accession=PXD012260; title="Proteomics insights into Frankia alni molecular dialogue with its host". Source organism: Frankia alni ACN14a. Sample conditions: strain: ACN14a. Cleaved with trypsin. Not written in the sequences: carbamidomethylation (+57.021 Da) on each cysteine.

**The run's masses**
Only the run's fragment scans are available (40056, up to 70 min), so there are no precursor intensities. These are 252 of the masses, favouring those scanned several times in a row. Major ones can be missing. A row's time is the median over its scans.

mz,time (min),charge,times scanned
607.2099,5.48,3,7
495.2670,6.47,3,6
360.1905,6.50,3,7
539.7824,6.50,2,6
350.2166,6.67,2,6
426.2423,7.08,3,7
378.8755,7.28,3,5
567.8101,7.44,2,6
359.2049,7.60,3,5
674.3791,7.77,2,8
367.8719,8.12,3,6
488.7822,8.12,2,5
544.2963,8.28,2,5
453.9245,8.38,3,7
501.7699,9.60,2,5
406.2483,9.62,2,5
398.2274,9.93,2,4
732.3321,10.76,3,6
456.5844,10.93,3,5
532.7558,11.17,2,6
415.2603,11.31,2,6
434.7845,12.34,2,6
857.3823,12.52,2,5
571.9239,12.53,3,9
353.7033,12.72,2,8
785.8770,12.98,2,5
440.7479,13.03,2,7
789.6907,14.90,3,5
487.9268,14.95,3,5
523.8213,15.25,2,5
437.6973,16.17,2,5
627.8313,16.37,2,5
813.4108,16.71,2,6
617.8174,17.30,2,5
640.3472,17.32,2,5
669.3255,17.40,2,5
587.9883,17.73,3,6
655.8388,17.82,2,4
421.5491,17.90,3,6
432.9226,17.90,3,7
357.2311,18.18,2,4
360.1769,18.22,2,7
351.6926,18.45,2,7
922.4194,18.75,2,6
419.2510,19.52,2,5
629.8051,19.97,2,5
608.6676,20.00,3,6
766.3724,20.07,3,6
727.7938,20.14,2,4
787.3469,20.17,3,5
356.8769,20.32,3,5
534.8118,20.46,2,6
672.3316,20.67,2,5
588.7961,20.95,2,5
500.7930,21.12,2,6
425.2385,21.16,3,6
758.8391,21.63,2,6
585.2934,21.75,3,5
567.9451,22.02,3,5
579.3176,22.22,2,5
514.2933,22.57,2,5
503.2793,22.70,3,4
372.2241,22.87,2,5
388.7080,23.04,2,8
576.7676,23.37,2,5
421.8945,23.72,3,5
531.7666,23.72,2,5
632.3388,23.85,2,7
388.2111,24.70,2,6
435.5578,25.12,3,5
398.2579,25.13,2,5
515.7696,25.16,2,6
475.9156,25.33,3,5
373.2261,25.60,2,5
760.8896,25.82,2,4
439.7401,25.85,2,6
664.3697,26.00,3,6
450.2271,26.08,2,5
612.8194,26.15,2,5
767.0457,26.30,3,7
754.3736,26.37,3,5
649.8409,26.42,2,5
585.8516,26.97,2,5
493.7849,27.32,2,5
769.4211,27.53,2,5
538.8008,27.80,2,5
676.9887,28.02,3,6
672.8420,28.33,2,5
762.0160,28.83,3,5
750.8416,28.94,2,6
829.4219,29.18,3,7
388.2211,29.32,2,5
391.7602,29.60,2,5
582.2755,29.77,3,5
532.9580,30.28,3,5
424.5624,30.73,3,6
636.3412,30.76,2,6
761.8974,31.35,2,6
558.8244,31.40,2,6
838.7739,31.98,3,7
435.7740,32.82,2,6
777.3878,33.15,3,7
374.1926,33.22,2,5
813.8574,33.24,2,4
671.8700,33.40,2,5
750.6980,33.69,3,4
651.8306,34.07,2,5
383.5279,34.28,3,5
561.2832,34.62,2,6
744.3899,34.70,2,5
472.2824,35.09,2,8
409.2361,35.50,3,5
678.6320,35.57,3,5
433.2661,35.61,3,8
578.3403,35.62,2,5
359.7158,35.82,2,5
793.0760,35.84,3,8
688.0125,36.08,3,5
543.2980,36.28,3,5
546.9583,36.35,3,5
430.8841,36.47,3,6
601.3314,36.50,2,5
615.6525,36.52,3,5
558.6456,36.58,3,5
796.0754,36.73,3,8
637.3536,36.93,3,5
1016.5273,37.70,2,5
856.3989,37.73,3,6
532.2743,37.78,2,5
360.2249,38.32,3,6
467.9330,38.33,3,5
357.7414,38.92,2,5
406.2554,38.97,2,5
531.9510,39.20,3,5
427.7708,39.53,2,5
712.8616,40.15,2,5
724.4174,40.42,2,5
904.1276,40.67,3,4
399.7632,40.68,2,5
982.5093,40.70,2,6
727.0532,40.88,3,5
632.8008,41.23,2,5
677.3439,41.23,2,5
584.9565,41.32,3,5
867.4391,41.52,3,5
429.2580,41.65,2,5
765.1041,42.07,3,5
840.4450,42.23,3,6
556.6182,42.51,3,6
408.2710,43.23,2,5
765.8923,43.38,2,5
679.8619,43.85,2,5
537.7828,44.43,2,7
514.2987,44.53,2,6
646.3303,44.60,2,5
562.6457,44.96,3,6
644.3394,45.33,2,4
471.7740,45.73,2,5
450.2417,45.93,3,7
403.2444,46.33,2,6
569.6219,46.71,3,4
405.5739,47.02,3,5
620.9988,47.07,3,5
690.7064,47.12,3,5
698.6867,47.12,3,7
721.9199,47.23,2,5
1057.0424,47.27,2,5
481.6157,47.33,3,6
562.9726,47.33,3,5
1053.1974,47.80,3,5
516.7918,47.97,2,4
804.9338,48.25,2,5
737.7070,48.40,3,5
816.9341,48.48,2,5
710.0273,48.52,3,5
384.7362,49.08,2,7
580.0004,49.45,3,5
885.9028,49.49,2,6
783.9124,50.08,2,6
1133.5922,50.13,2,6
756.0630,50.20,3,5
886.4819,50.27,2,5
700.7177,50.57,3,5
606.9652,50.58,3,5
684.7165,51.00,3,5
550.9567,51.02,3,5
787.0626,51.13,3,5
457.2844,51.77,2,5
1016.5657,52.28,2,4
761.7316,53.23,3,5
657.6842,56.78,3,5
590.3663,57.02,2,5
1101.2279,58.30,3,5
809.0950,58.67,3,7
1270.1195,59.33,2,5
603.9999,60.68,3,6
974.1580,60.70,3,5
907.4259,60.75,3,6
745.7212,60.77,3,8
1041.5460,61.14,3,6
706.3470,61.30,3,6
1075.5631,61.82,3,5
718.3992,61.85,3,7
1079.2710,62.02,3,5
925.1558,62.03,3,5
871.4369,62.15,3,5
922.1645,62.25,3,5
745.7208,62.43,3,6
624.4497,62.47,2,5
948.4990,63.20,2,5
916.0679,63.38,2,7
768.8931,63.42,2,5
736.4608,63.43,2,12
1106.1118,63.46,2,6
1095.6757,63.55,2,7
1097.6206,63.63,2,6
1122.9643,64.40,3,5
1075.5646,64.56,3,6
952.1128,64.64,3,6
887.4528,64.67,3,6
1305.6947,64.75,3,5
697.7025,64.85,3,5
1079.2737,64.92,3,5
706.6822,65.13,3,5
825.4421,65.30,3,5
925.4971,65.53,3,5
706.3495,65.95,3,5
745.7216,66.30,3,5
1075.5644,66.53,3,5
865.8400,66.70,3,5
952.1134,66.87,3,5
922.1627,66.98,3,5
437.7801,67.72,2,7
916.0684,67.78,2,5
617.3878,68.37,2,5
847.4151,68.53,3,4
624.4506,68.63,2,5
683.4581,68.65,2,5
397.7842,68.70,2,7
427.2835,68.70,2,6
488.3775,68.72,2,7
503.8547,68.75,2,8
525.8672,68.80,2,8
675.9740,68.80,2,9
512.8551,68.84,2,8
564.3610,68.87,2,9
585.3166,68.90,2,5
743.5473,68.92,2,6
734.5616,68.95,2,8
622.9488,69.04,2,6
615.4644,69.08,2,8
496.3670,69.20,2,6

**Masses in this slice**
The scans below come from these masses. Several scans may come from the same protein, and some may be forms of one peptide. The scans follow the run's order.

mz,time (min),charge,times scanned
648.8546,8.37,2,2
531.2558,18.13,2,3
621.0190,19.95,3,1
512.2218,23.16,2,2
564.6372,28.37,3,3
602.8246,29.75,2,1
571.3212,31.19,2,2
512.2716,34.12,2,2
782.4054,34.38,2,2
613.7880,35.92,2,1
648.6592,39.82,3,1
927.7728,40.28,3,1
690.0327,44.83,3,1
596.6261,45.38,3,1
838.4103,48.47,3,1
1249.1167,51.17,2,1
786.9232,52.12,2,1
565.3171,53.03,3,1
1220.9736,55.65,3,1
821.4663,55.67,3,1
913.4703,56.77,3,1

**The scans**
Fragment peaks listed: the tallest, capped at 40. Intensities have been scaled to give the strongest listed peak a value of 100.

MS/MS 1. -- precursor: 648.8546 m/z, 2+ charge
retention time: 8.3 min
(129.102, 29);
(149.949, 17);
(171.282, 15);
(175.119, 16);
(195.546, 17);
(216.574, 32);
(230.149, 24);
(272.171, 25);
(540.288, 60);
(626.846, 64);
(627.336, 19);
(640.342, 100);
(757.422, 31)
Suggested sequence: TKIEREPGNPR 0.90
Source protein: Sensory transduction protein RegX3 (phoB, Q0RS32)
What each peak is: 175.119 is y1 | 230.149 is b2 | 272.171 is y2 | 540.288 is y5 | 640.342 is precursor-17^2 | 757.422 is b6

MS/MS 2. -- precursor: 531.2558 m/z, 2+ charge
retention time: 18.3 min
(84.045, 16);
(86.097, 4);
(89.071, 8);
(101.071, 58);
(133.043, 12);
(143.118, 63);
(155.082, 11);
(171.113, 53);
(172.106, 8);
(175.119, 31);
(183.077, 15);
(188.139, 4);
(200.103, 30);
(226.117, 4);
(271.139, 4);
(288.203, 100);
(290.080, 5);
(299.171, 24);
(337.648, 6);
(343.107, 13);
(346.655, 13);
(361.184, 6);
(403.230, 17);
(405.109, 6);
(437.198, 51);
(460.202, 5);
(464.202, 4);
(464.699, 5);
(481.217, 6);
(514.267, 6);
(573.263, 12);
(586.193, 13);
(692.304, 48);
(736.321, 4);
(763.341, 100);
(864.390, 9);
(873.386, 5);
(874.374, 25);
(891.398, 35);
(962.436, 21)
Suggested sequence: VAQACEDLR 0.99
Source protein: Fructose-bisphosphate aldolase (fbaA, Q0RBA8)
What each peak is: 84.045 is imm E-18 | 86.097 is imm L/I | 101.071 is imm Q | 133.043 is imm C(cam) | 143.118 is a2 | 171.113 is b2 | 175.119 is y1 | 200.103 is int AQ | 271.139 is int AQA | 288.203 is y2 | 290.080 is int CE | 299.171 is b3 | 337.648 is y5-18^2 | 346.655 is y5^2 | 403.230 is y3 | 405.109 is int CED | 437.198 is y7-18^2 | 514.267 is y4-18 | 692.304 is y5 | 763.341 is y6 | 873.386 is y7-18 | 874.374 is y7-17 | 891.398 is y7 | 962.436 is y8

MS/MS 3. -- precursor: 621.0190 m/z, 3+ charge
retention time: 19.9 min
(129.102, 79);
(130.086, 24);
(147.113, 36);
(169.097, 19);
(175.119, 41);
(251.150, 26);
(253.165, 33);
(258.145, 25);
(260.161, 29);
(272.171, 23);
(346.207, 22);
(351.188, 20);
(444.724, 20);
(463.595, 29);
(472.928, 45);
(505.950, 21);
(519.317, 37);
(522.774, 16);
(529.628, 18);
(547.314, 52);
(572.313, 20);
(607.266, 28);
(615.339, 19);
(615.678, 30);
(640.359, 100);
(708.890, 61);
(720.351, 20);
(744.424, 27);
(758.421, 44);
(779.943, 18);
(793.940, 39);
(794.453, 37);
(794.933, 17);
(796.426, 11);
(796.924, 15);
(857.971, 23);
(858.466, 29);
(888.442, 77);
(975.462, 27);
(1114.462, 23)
Suggested sequence: LRPTILREGQDHVAQK 0.90
Source protein: Fructose-bisphosphate aldolase (fbaA, Q0RBA8)
What each peak is: 129.102 is y1-18 | 130.086 is y1-17 | 147.113 is y1 | 175.119 is b3-18^2 | 253.165 is b2-17 | 258.145 is y2-17 | 346.207 is y3 | 615.339 is precursor-17^3 | 615.678 is precursor-17^3 13C | 640.359 is b11^2 | 708.890 is b12^2 | 758.421 is b13^2 | 793.940 is b14^2 | 796.426 is y14^2 | 796.924 is y14^2 13C | 857.971 is b15^2 | 858.466 is b15^2 13C
Probable co-eluting peptide: RGHPVPDSEPAISDETR/3 at m/z 621.64, with 351.188 is b3 | 607.266 is y5 | 720.351 is y6 | 888.442 is y8 | 975.462 is b9

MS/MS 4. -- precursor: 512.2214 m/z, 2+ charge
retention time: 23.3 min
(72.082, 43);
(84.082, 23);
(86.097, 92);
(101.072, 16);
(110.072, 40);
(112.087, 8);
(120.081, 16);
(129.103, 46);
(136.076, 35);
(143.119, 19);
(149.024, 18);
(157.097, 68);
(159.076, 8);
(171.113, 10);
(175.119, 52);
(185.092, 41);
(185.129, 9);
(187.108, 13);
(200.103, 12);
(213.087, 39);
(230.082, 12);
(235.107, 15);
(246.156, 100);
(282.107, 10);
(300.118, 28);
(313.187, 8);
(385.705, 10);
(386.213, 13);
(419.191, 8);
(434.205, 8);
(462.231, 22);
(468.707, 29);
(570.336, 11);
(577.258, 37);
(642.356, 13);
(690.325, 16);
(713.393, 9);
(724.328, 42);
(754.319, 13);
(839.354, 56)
Suggested sequence: SPDFDTDAR 0.99
Source protein: Methylenetetrahydrofolate reductase (metF, Q0RNS4)
What each peak is: 112.087 is imm R-17 | 120.081 is imm F | 157.097 is a2 | 175.119 is y1 | 185.092 is b2 | 213.087 is int PD | 246.156 is y2 | 282.107 is b3-18 | 300.118 is b3 | 462.231 is y4 | 468.707 is y8^2 | 577.258 is y5 | 724.328 is y6 | 839.354 is y7

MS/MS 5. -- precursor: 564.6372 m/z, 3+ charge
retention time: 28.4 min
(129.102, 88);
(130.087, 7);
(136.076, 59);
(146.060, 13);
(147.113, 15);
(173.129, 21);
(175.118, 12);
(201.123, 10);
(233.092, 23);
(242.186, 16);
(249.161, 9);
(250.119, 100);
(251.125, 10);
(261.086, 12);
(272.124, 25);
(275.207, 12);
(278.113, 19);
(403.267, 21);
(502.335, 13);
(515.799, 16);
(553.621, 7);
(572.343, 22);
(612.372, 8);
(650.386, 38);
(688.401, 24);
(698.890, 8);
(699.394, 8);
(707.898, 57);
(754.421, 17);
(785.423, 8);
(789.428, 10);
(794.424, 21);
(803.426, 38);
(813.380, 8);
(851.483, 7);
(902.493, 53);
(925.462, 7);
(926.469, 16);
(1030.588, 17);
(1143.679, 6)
Suggested sequence: NYDGVLKVDGEVGAKK 0.99
Source protein: Fructose-bisphosphate aldolase (fbaA, Q0RBA8)
What each peak is: 129.102 is y1-18 | 130.087 is y1-17 | 136.076 is imm Y | 147.113 is y1 | 242.186 is int LK | 250.119 is a2 | 261.086 is b2-17 | 272.124 is int DGV | 275.207 is y2 | 278.113 is b2 | 403.267 is y4 | 502.335 is y5 | 515.799 is y10^2 | 572.343 is y11^2 | 650.386 is y13^2 | 688.401 is y7 | 698.890 is y14-18^2 | 699.394 is y14-18^2 13C | 707.898 is y14^2 | 789.428 is y15^2 | 803.426 is y8 | 902.493 is y9 | 1030.588 is y10 | 1143.679 is y11

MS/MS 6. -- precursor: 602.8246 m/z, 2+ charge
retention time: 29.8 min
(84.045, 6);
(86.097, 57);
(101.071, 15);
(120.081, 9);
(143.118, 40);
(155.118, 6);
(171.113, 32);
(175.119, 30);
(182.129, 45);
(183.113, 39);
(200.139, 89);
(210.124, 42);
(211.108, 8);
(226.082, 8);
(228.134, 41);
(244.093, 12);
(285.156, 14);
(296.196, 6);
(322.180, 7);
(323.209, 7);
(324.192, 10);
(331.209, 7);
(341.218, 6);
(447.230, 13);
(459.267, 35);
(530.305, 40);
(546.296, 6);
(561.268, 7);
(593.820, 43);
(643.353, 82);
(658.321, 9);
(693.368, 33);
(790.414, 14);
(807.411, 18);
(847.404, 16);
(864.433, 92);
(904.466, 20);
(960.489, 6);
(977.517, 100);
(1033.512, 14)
Suggested sequence: QVIGNYAGAGVR 0.99
Source protein: Methylenetetrahydrofolate reductase (metF, Q0RNS4)
What each peak is: 84.045 is imm Q-17 | 86.097 is imm L/I | 101.071 is a1 | 175.119 is y1 | 200.139 is a2 | 210.124 is b2-18 | 211.108 is b2-17 | 228.134 is b2 | 285.156 is int IGN | 323.209 is b3-18 | 324.192 is b3-17 | 331.209 is y3 | 341.218 is b3 | 459.267 is y5 | 530.305 is y6 | 593.820 is precursor-18^2 | 658.321 is b6-17 | 693.368 is y7 | 807.411 is y8 | 847.404 is y9-17 | 864.433 is y9 | 960.489 is y10-17 | 977.517 is y10
Probable co-eluting peptide: AVENFPVSGQR/2 at m/z 602.31, with 171.113 is b2 | 447.230 is y4 | 546.296 is y5 | 561.268 is b5 | 643.353 is y6 | 904.466 is y8 | 1033.512 is y9

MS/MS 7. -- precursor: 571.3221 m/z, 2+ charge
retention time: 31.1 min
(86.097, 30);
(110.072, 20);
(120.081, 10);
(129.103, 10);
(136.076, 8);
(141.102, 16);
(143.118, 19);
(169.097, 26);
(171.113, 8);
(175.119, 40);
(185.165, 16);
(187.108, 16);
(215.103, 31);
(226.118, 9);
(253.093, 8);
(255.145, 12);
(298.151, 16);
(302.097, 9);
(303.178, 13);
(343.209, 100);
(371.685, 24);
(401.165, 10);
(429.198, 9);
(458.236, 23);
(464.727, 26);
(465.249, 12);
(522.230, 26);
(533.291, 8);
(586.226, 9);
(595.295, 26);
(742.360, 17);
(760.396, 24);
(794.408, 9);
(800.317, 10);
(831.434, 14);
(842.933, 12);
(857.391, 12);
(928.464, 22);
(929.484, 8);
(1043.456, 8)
Suggested sequence: IVPAGTALDGAR as its M+1 isotope 0.35; another sequence or form 0.65
Source protein: enoyl-CoA hydratase (FRAAL4765, Q0RGI1), if the peptide is right
What each peak is: 86.097 is imm L/I | 175.119 is y1 | 185.165 is a2 | 303.178 is y3 | 760.396 is y8 | 831.434 is y9

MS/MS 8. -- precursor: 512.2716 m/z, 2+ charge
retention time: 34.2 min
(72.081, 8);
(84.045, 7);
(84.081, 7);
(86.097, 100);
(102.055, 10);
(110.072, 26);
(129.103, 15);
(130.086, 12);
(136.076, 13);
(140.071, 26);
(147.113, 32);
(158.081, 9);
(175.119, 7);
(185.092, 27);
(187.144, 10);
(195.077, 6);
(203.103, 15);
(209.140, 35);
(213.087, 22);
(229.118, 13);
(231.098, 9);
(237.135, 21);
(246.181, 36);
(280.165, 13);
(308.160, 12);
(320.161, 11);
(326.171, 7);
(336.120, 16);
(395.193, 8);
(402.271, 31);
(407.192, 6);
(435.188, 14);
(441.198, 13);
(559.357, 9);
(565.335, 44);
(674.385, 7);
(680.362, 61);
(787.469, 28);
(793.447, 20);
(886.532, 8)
Suggested sequence: ETLDYGVVK 0.99
Source protein: Fructose-bisphosphate aldolase (fbaA, Q0RBA8)
What each peak is: 72.081 is imm V | 84.045 is imm E-18 | 84.081 is imm K-17 | 86.097 is imm L/I | 102.055 is a1 | 129.103 is y1-18 | 130.086 is y1-17 | 136.076 is imm Y | 147.113 is y1 | 203.103 is a2 | 213.087 is b2-18 | 229.118 is int LD | 231.098 is b2 | 246.181 is y2 | 320.161 is int YGV | 326.171 is b3-18 | 336.120 is int DYG | 402.271 is y4 | 435.188 is int DYGV | 441.198 is b4-18 | 565.335 is y5 | 680.362 is y6 | 793.447 is y7
Probable co-eluting peptide: HVIDLIASR/2 at m/z 512.30, with 175.119 is y1 | 237.135 is b2 | 559.357 is y5 | 674.385 is y6 | 787.469 is y7 | 886.532 is y8

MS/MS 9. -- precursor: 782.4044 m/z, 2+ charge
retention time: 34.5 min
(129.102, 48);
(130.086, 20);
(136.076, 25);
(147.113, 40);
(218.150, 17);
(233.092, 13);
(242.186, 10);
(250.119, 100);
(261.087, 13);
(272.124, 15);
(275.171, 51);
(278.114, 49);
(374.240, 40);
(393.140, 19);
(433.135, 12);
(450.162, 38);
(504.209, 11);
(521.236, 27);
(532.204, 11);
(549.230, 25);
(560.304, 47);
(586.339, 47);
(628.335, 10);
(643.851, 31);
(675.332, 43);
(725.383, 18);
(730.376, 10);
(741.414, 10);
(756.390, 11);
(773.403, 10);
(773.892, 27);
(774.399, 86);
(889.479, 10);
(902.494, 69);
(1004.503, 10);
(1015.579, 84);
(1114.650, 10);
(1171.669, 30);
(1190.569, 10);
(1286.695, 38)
Against scan 5, this peptide measures about 128.10 Da lighter. Recurring here: scan 5's b2 and y1. Shifted by that mass: that scan's y4 to 275.171 (y3 here), y5 to 374.240 (y4 here), y7 to 560.304 (y6 here), y8 to 675.332 (y7 here), y9 to 774.399 (y8 here).
Suggested sequence: NYDGVLKVDGEVGAK 0.99
Source protein: Fructose-bisphosphate aldolase (fbaA, Q0RBA8)
What each peak is: 129.102 is y1-18 | 130.086 is y1-17 | 136.076 is imm Y | 147.113 is y1 | 218.150 is y2 | 242.186 is int LK | 250.119 is a2 | 261.087 is b2-17 | 272.124 is int DGV | 275.171 is y3 | 278.114 is b2 | 374.240 is y4 | 393.140 is b3 | 433.135 is b4-17 | 450.162 is b4 | 521.236 is a5 | 532.204 is b5-17 | 549.230 is b5 | 560.304 is y6 | 586.339 is y12^2 | 643.851 is y13^2 | 675.332 is y7 | 725.383 is y14^2 | 756.390 is y8-18 | 773.403 is precursor-18^2 | 773.892 is precursor-17^2 | 774.399 is y8 | 889.479 is b8 | 902.494 is y9 | 1004.503 is b9 | 1015.579 is y10 | 1114.650 is y11 | 1171.669 is y12 | 1190.569 is b11 | 1286.695 is y13

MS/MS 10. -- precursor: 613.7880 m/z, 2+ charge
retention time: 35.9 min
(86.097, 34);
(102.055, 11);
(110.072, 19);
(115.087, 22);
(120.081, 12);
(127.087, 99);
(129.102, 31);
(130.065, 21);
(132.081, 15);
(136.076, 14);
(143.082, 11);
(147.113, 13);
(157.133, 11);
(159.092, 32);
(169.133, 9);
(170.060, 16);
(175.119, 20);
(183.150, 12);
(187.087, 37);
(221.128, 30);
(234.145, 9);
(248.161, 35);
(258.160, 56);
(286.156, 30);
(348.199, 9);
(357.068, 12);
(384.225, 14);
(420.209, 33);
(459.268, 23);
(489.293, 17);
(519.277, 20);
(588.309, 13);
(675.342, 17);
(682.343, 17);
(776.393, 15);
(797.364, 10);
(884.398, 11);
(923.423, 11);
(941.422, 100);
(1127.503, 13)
Suggested sequence: VWGSDYVGDTK 0.99
Source protein: Sensory transduction protein RegX3 (phoB, Q0RS32)
What each peak is: 129.102 is y1-18 | 136.076 is imm Y | 147.113 is y1 | 159.092 is imm W | 248.161 is y2 | 258.160 is a2 | 286.156 is b2 | 420.209 is y4 | 519.277 is y5 | 682.343 is y6 | 797.364 is y7 | 884.398 is y8 | 941.422 is y9 | 1127.503 is y10

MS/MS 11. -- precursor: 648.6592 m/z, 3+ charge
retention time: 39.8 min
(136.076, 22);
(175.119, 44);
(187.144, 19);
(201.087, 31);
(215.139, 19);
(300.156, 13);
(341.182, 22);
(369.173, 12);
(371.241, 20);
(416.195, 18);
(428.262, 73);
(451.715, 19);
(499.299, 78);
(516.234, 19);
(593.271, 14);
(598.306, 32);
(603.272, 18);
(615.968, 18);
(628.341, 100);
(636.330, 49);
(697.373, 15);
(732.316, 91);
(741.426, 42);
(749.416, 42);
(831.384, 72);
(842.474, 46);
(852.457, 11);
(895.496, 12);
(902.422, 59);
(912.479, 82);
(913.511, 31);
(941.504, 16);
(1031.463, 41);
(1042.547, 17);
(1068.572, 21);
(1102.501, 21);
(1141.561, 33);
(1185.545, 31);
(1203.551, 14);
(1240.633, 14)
Suggested sequence: RSETEEVAEATLEAGPVR 0.99
Source protein: Sensory transduction protein RegX3 (phoB, Q0RS32)
What each peak is: 175.119 is y1 | 187.144 is int TL-28 | 201.087 is int AE | 215.139 is int TL | 300.156 is int EVA | 371.241 is y3 | 416.195 is b7^2 | 428.262 is y4 | 451.715 is b8^2 | 499.299 is y5 | 516.234 is b9^2 | 593.271 is b11-18^2 | 603.272 is b5 | 628.341 is y6 | 732.316 is b6 | 741.426 is y7 | 831.384 is b7 | 842.474 is y8 | 895.496 is y9-18 | 902.422 is b8 | 913.511 is y9 | 1031.463 is b9 | 1042.547 is y10 | 1102.501 is b10 | 1185.545 is b11-18 | 1203.551 is b11

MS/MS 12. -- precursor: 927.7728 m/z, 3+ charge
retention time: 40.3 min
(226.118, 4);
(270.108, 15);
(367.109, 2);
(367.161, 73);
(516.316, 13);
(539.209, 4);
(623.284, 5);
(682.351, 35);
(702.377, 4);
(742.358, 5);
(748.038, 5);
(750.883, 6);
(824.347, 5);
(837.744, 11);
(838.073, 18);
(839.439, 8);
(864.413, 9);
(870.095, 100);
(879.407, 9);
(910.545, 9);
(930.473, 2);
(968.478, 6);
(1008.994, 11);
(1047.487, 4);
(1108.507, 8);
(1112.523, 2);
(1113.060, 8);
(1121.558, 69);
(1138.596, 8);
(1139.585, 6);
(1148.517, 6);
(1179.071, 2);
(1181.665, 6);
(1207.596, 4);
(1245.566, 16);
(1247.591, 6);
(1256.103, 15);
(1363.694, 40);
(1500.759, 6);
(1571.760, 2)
Suggested sequence: GDPPGDPQGTWTAHPQGLEHADELVR as its M+1 isotope 0.90
Source protein: Methylenetetrahydrofolate reductase (metF, Q0RNS4)
What each peak is: 226.118 is int PQ | 270.108 is b3 | 367.161 is b4 | 516.316 is y4 | 539.209 is b6 | 682.351 is y12^2 | 702.377 is y6 | 742.358 is y13-17^2 | 750.883 is y13^2 | 839.439 is y7 | 870.095 is y24^3 | 968.478 is y8 | 1008.994 is y18^2 | 1121.558 is y20^2 | 1138.596 is y10 | 1179.071 is y21^2 | 1207.596 is y22^2 | 1245.566 is b24-17^2 | 1247.591 is y23-17^2 | 1256.103 is y23^2 | 1363.694 is y12 | 1500.759 is y13

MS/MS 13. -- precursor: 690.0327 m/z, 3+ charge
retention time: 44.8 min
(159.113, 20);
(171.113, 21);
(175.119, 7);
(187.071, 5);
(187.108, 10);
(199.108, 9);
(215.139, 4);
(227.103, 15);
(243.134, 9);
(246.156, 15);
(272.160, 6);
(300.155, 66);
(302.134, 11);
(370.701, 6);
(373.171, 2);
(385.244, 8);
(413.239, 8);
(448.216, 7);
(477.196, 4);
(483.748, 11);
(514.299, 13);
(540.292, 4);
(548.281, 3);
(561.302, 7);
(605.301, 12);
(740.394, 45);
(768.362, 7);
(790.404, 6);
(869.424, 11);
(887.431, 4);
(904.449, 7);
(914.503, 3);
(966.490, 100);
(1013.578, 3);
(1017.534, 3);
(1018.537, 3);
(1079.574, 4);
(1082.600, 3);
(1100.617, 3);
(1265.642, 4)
Suggested sequence: IEALRPSFVSVTYGAGGSTR 0.90
Source protein: Methylenetetrahydrofolate reductase (metF, Q0RNS4)
What each peak is: 175.119 is y1 | 215.139 is a2 | 243.134 is b2 | 548.281 is y6 | 605.301 is y7 | 768.362 is y8 | 914.503 is b8 | 1013.578 is b9 | 1082.600 is b10-18 | 1100.617 is b10
Probable co-eluting peptide: IGELPEPEPLER/2 at m/z 689.87, with 171.113 is b2 | 300.155 is b3 | 413.239 is b4 | 514.299 is y4 | 740.394 is y6 | 966.490 is y8 | 1079.574 is y9 | 1265.642 is y11

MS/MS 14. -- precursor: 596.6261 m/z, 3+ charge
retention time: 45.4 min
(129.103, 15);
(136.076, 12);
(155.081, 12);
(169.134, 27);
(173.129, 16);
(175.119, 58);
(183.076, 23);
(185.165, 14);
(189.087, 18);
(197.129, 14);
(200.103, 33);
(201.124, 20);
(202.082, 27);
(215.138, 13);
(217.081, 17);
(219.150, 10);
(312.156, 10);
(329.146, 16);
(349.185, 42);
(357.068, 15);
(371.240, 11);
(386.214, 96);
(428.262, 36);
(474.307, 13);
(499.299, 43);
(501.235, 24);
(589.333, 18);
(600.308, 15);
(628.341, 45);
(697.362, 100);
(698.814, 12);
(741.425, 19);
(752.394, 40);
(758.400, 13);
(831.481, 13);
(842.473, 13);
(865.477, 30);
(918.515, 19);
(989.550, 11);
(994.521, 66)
Compared with scan 11, this peptide measures about 156.10 Da lighter. Shared peaks include that scan's y1, y3, y4, y5, y6, y7 and y8.
Suggested sequence: SETEEVAEATLEAGPVR 0.99
Source protein: Sensory transduction protein RegX3 (phoB, Q0RS32)
What each peak is: 175.119 is y1 | 189.087 is a2 | 217.081 is b2 | 371.240 is y3 | 428.262 is y4 | 499.299 is y5 | 628.341 is y6 | 741.425 is y7 | 842.473 is y8

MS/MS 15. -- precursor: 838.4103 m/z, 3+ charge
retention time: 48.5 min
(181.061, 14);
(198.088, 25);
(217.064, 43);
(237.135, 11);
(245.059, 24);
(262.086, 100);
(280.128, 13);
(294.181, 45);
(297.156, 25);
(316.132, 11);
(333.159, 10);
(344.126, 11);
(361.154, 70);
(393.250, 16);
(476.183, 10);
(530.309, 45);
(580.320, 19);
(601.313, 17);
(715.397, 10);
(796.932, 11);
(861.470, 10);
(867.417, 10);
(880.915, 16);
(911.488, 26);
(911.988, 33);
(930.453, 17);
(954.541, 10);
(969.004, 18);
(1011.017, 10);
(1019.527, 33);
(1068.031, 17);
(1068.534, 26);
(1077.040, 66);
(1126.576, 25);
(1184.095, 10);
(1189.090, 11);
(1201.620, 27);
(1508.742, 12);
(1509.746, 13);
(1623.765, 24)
Suggested sequence: M(ox)NVDTDTQYAFTRPIVDHVFK 0.99
Source protein: Fructose-bisphosphate aldolase (fbaA, Q0RBA8)
What each peak is: 198.088 is b2-64 | 237.135 is int HV | 245.059 is b2-17 | 262.086 is b2 | 294.181 is y2 | 297.156 is b3-64 | 333.159 is a3 | 344.126 is b3-17 | 361.154 is b3 | 393.250 is y3 | 476.183 is b4 | 530.309 is y4 | 715.397 is y12^2 | 796.932 is y13^2 | 911.488 is y15^2 | 911.988 is y15^2 13C | 954.541 is y8 | 969.004 is y16^2 | 1011.017 is y17-17^2 | 1019.527 is y17^2 | 1068.031 is y18-18^2 | 1068.534 is y18-18^2 13C | 1077.040 is y18^2 | 1126.576 is y19^2

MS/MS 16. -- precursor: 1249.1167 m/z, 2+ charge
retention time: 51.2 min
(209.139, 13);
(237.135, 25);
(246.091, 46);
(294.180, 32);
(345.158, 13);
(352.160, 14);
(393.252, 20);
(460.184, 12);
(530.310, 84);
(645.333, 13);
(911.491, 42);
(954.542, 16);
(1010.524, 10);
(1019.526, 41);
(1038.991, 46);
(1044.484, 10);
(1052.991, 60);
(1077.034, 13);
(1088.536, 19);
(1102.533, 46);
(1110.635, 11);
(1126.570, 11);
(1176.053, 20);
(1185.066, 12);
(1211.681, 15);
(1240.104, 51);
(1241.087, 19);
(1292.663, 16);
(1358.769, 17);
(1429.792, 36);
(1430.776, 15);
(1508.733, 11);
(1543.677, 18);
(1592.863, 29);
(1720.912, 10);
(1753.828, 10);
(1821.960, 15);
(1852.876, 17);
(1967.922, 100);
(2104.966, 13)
Against scan 15, this peptide measures about 15.99 Da lighter. The peaks in common include scan 15's y2, y3, y4, y8, y15^2, y17^2, y18^2 and y19^2. Shifted by that mass: scan 15's b2 to 246.091, b3 to 345.158, b4 to 460.184.
Suggested sequence: MNVDTDTQYAFTRPIVDHVFK 0.99
Source protein: Fructose-bisphosphate aldolase (fbaA, Q0RBA8)
What each peak is: 209.139 is int HV-28 | 237.135 is int HV | 246.091 is b2 | 294.180 is y2 | 345.158 is b3 | 352.160 is int VDH | 393.252 is y3 | 460.184 is b4 | 530.310 is y4 | 645.333 is y5 | 911.491 is y15^2 | 954.542 is y8 | 1010.524 is y17-18^2 | 1019.526 is y17^2 | 1044.484 is b18-17^2 | 1052.991 is b18^2 | 1077.034 is y18^2 | 1102.533 is b19^2 | 1110.635 is y9 | 1126.570 is y19^2 | 1176.053 is b20^2 | 1211.681 is y10 | 1240.104 is precursor-18^2 | 1358.769 is y11 | 1429.792 is y12 | 1543.677 is b13 | 1592.863 is y13 | 1720.912 is y14 | 1753.828 is b15 | 1821.960 is y15 | 1852.876 is b16 | 1967.922 is b17 | 2104.966 is b18

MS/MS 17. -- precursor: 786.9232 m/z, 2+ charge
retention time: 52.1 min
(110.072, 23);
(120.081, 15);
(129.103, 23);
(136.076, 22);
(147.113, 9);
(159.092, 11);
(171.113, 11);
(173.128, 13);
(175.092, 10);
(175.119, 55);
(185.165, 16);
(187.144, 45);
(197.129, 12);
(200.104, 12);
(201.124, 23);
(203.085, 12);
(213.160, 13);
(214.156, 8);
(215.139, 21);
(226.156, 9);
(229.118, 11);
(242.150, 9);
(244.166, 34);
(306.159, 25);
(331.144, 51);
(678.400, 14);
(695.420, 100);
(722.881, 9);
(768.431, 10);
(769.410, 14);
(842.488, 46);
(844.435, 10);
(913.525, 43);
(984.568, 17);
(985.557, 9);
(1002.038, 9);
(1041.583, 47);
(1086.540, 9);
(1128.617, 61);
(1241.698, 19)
Suggested sequence: MAQLSGAAFPPALAAR as its M+1 isotope 0.99
Source protein: Methylenetetrahydrofolate reductase (metF, Q0RNS4)
What each peak is: 120.081 is imm F | 173.128 is int LS-28 | 175.092 is a2 | 175.119 is y1 | 200.104 is int AQ | 201.124 is int LS | 203.085 is b2 | 214.156 is int QL-28 | 242.150 is int QL | 331.144 is b3 | 678.400 is y7-17 | 695.420 is y7 | 842.488 is y8 | 913.525 is y9 | 984.568 is y10 | 1041.583 is y11 | 1128.617 is y12 | 1241.698 is y13

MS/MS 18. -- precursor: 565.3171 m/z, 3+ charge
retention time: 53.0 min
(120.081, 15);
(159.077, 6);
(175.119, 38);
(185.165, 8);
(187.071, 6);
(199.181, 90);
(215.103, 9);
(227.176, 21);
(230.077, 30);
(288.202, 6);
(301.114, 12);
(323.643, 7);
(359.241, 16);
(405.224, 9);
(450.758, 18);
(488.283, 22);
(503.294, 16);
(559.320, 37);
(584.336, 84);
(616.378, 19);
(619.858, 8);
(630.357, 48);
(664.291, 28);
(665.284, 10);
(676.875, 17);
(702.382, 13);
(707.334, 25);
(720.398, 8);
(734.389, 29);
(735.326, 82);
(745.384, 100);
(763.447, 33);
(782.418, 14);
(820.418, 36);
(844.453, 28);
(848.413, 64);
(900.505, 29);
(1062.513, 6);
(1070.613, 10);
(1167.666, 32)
Suggested sequence: LLDGGAPGLHFITLNR 0.99
Source protein: Methylenetetrahydrofolate reductase (metF, Q0RNS4)
What each peak is: 120.081 is imm F | 175.119 is y1 | 199.181 is a2 | 227.176 is b2 | 230.077 is int DGG | 301.114 is int DGGA | 405.224 is int PGLH | 450.758 is y7^2 | 503.294 is y4 | 559.320 is precursor-18^3 | 584.336 is y10^2 | 616.378 is y5 | 619.858 is y11^2 | 676.875 is y13^2 | 734.389 is y14^2 | 763.447 is y6 | 782.418 is y15-17^2 | 900.505 is y7 | 1070.613 is y9 | 1167.666 is y10
Probable co-eluting peptide: RMSMTGALVDAAEALR/3 at m/z 564.62, with 288.202 is y2 | 359.241 is y3 | 488.283 is y4 | 630.357 is y6 | 664.291 is b6 | 735.326 is b7 | 745.384 is y7 | 844.453 is y8 | 848.413 is b8 | 1062.513 is b10

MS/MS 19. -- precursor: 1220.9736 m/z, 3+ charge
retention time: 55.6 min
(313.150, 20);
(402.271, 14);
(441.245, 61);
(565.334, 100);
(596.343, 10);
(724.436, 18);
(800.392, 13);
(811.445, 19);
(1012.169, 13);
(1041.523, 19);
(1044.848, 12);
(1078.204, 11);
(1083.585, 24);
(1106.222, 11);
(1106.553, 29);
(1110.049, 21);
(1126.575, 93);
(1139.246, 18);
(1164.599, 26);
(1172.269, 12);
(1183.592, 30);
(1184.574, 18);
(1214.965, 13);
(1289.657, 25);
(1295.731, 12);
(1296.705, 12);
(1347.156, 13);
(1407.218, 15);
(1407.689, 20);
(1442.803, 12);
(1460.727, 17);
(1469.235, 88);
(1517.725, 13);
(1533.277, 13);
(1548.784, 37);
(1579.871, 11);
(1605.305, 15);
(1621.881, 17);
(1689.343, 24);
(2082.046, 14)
Suggested sequence: LGLPAGSKPFDLVFHGGSGSDLSEIRETLDYGVVK 0.90
Source protein: Fructose-bisphosphate aldolase (fbaA, Q0RBA8)
What each peak is: 313.150 is int PAGS | 402.271 is y4 | 441.245 is int PAGSK | 565.334 is y5 | 596.343 is b7 | 724.436 is b8 | 811.445 is y14^2 | 1041.523 is y20^2 | 1083.585 is b11 | 1110.049 is y21^2 | 1126.575 is y32^3 | 1183.592 is y22^2 | 1214.965 is precursor-18^3 | 1289.657 is y24^2 | 1295.731 is b13 | 1347.156 is y25^2 | 1442.803 is b14 | 1460.727 is y27-17^2 | 1469.235 is y27^2 | 1533.277 is y28^2 | 1548.784 is b30^2 | 1579.871 is b15 | 1605.305 is y30^2 | 1621.881 is y14 | 1689.343 is y32^2 | 2082.046 is y20

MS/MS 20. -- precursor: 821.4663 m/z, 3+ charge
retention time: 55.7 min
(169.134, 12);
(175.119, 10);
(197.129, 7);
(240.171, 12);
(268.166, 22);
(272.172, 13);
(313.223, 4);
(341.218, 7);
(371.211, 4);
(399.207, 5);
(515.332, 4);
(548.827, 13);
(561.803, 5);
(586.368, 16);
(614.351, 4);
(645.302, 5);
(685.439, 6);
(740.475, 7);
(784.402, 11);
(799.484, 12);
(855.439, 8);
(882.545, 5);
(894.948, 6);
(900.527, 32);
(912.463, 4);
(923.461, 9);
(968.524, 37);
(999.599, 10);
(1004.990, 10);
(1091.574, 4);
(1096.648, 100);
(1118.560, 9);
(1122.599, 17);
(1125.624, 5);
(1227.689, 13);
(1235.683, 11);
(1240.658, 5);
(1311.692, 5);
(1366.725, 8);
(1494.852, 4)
Suggested sequence: ALGCDKPIIPGIMPVTNVAQIVR 0.90
Source protein: Methylenetetrahydrofolate reductase (metF, Q0RNS4)
What each peak is: 169.134 is int PV-28 | 175.119 is y1 | 197.129 is int PV | 268.166 is int IPG | 341.218 is int QIV | 399.207 is int PGIM | 515.332 is y4 | 548.827 is y10^2 | 561.803 is b11^2 | 586.368 is y5 | 614.351 is y11^2 | 645.302 is b6 | 685.439 is y6 | 799.484 is y7 | 855.439 is b8 | 900.527 is y8 | 968.524 is b9 | 999.599 is y9 | 1096.648 is y10 | 1122.599 is b11 | 1227.689 is y11 | 1235.683 is b12 | 1366.725 is b13 | 1494.852 is y14

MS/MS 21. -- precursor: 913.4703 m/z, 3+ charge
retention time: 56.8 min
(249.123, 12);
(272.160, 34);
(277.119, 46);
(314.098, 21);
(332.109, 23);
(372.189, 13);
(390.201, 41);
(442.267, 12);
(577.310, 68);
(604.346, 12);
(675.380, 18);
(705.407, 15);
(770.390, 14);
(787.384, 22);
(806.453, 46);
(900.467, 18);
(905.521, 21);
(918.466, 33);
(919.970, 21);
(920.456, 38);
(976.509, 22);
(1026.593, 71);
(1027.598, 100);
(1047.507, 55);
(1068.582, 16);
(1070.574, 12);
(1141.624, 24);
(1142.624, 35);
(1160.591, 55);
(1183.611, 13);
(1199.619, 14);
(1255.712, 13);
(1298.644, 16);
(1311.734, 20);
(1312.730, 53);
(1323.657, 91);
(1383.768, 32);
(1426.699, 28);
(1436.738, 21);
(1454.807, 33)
Suggested sequence: DSEIDKVLGLELGADDYVTKPFSAR 0.99
Source protein: Sensory transduction protein RegX3 (phoB, Q0RS32)
What each peak is: 314.098 is b3-18 | 332.109 is b3 | 577.310 is y5 | 705.407 is y6 | 770.390 is y14^2 | 787.384 is b7 | 806.453 is y7 | 900.467 is b8 | 905.521 is y8 | 919.970 is y17^2 | 976.509 is y18^2 | 1068.582 is y9 | 1070.574 is b10 | 1183.611 is y10 | 1199.619 is b11 | 1298.644 is y11 | 1426.699 is y13
Probable co-eluting peptide: SALVAAGLDPEGVVTVIGR/2 at m/z 912.52, with 272.160 is b3 | 442.267 is b5 | 1026.593 is y10 | 1141.624 is y11 | 1311.734 is y13

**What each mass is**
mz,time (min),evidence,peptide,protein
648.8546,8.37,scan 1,TKIEREPGNPR,phoB
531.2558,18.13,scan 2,VAQACEDLR,fbaA
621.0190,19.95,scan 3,LRPTILREGQDHVAQK,fbaA
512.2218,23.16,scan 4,SPDFDTDAR,metF
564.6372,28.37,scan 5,NYDGVLKVDGEVGAKK,fbaA
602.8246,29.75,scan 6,QVIGNYAGAGVR,metF
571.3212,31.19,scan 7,IVPAGTALDGAR as its M+1 isotope (only a guess),"enoyl-CoA hydratase (Q0RGI1), if the peptide is right"
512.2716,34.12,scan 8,ETLDYGVVK,fbaA
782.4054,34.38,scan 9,NYDGVLKVDGEVGAK,fbaA
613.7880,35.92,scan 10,VWGSDYVGDTK,phoB
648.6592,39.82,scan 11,RSETEEVAEATLEAGPVR,phoB
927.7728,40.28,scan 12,GDPPGDPQGTWTAHPQGLEHADELVR as its M+1 isotope,metF
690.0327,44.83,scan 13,IEALRPSFVSVTYGAGGSTR,metF
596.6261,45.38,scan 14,SETEEVAEATLEAGPVR,phoB
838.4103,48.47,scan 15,M(ox)NVDTDTQYAFTRPIVDHVFK,fbaA
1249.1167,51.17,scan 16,MNVDTDTQYAFTRPIVDHVFK,fbaA
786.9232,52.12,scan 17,MAQLSGAAFPPALAAR as its M+1 isotope,metF
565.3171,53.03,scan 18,LLDGGAPGLHFITLNR,metF
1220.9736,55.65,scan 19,LGLPAGSKPFDLVFHGGSGSDLSEIRETLDYGVVK,fbaA
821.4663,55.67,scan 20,ALGCDKPIIPGIMPVTNVAQIVR,metF
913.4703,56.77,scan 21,DSEIDKVLGLELGADDYVTKPFSAR,phoB

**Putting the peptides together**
- Scans 1, 10, 11, 14 and 21: 5 peptides of Sensory transduction protein RegX3 (phoB, Q0RS32). These scans cover residues 82-106, 119-136, 181-191 and 202-212 of its 226 residues.
- Scans 2, 3, 5, 8, 9, 15, 16 and 19: 7 peptides of Fructose-bisphosphate aldolase (fbaA, Q0RBA8). These scans cover residues 222-309 and 328-336 of its 345 residues.
- Scans 4, 6, 12, 13, 17, 18 and 20: 7 peptides of Methylenetetrahydrofolate reductase (metF, Q0RNS4). These scans cover residues 35-54, 88-99, 106-131, 153-161, 194-232 and 258-273 of its 285 residues.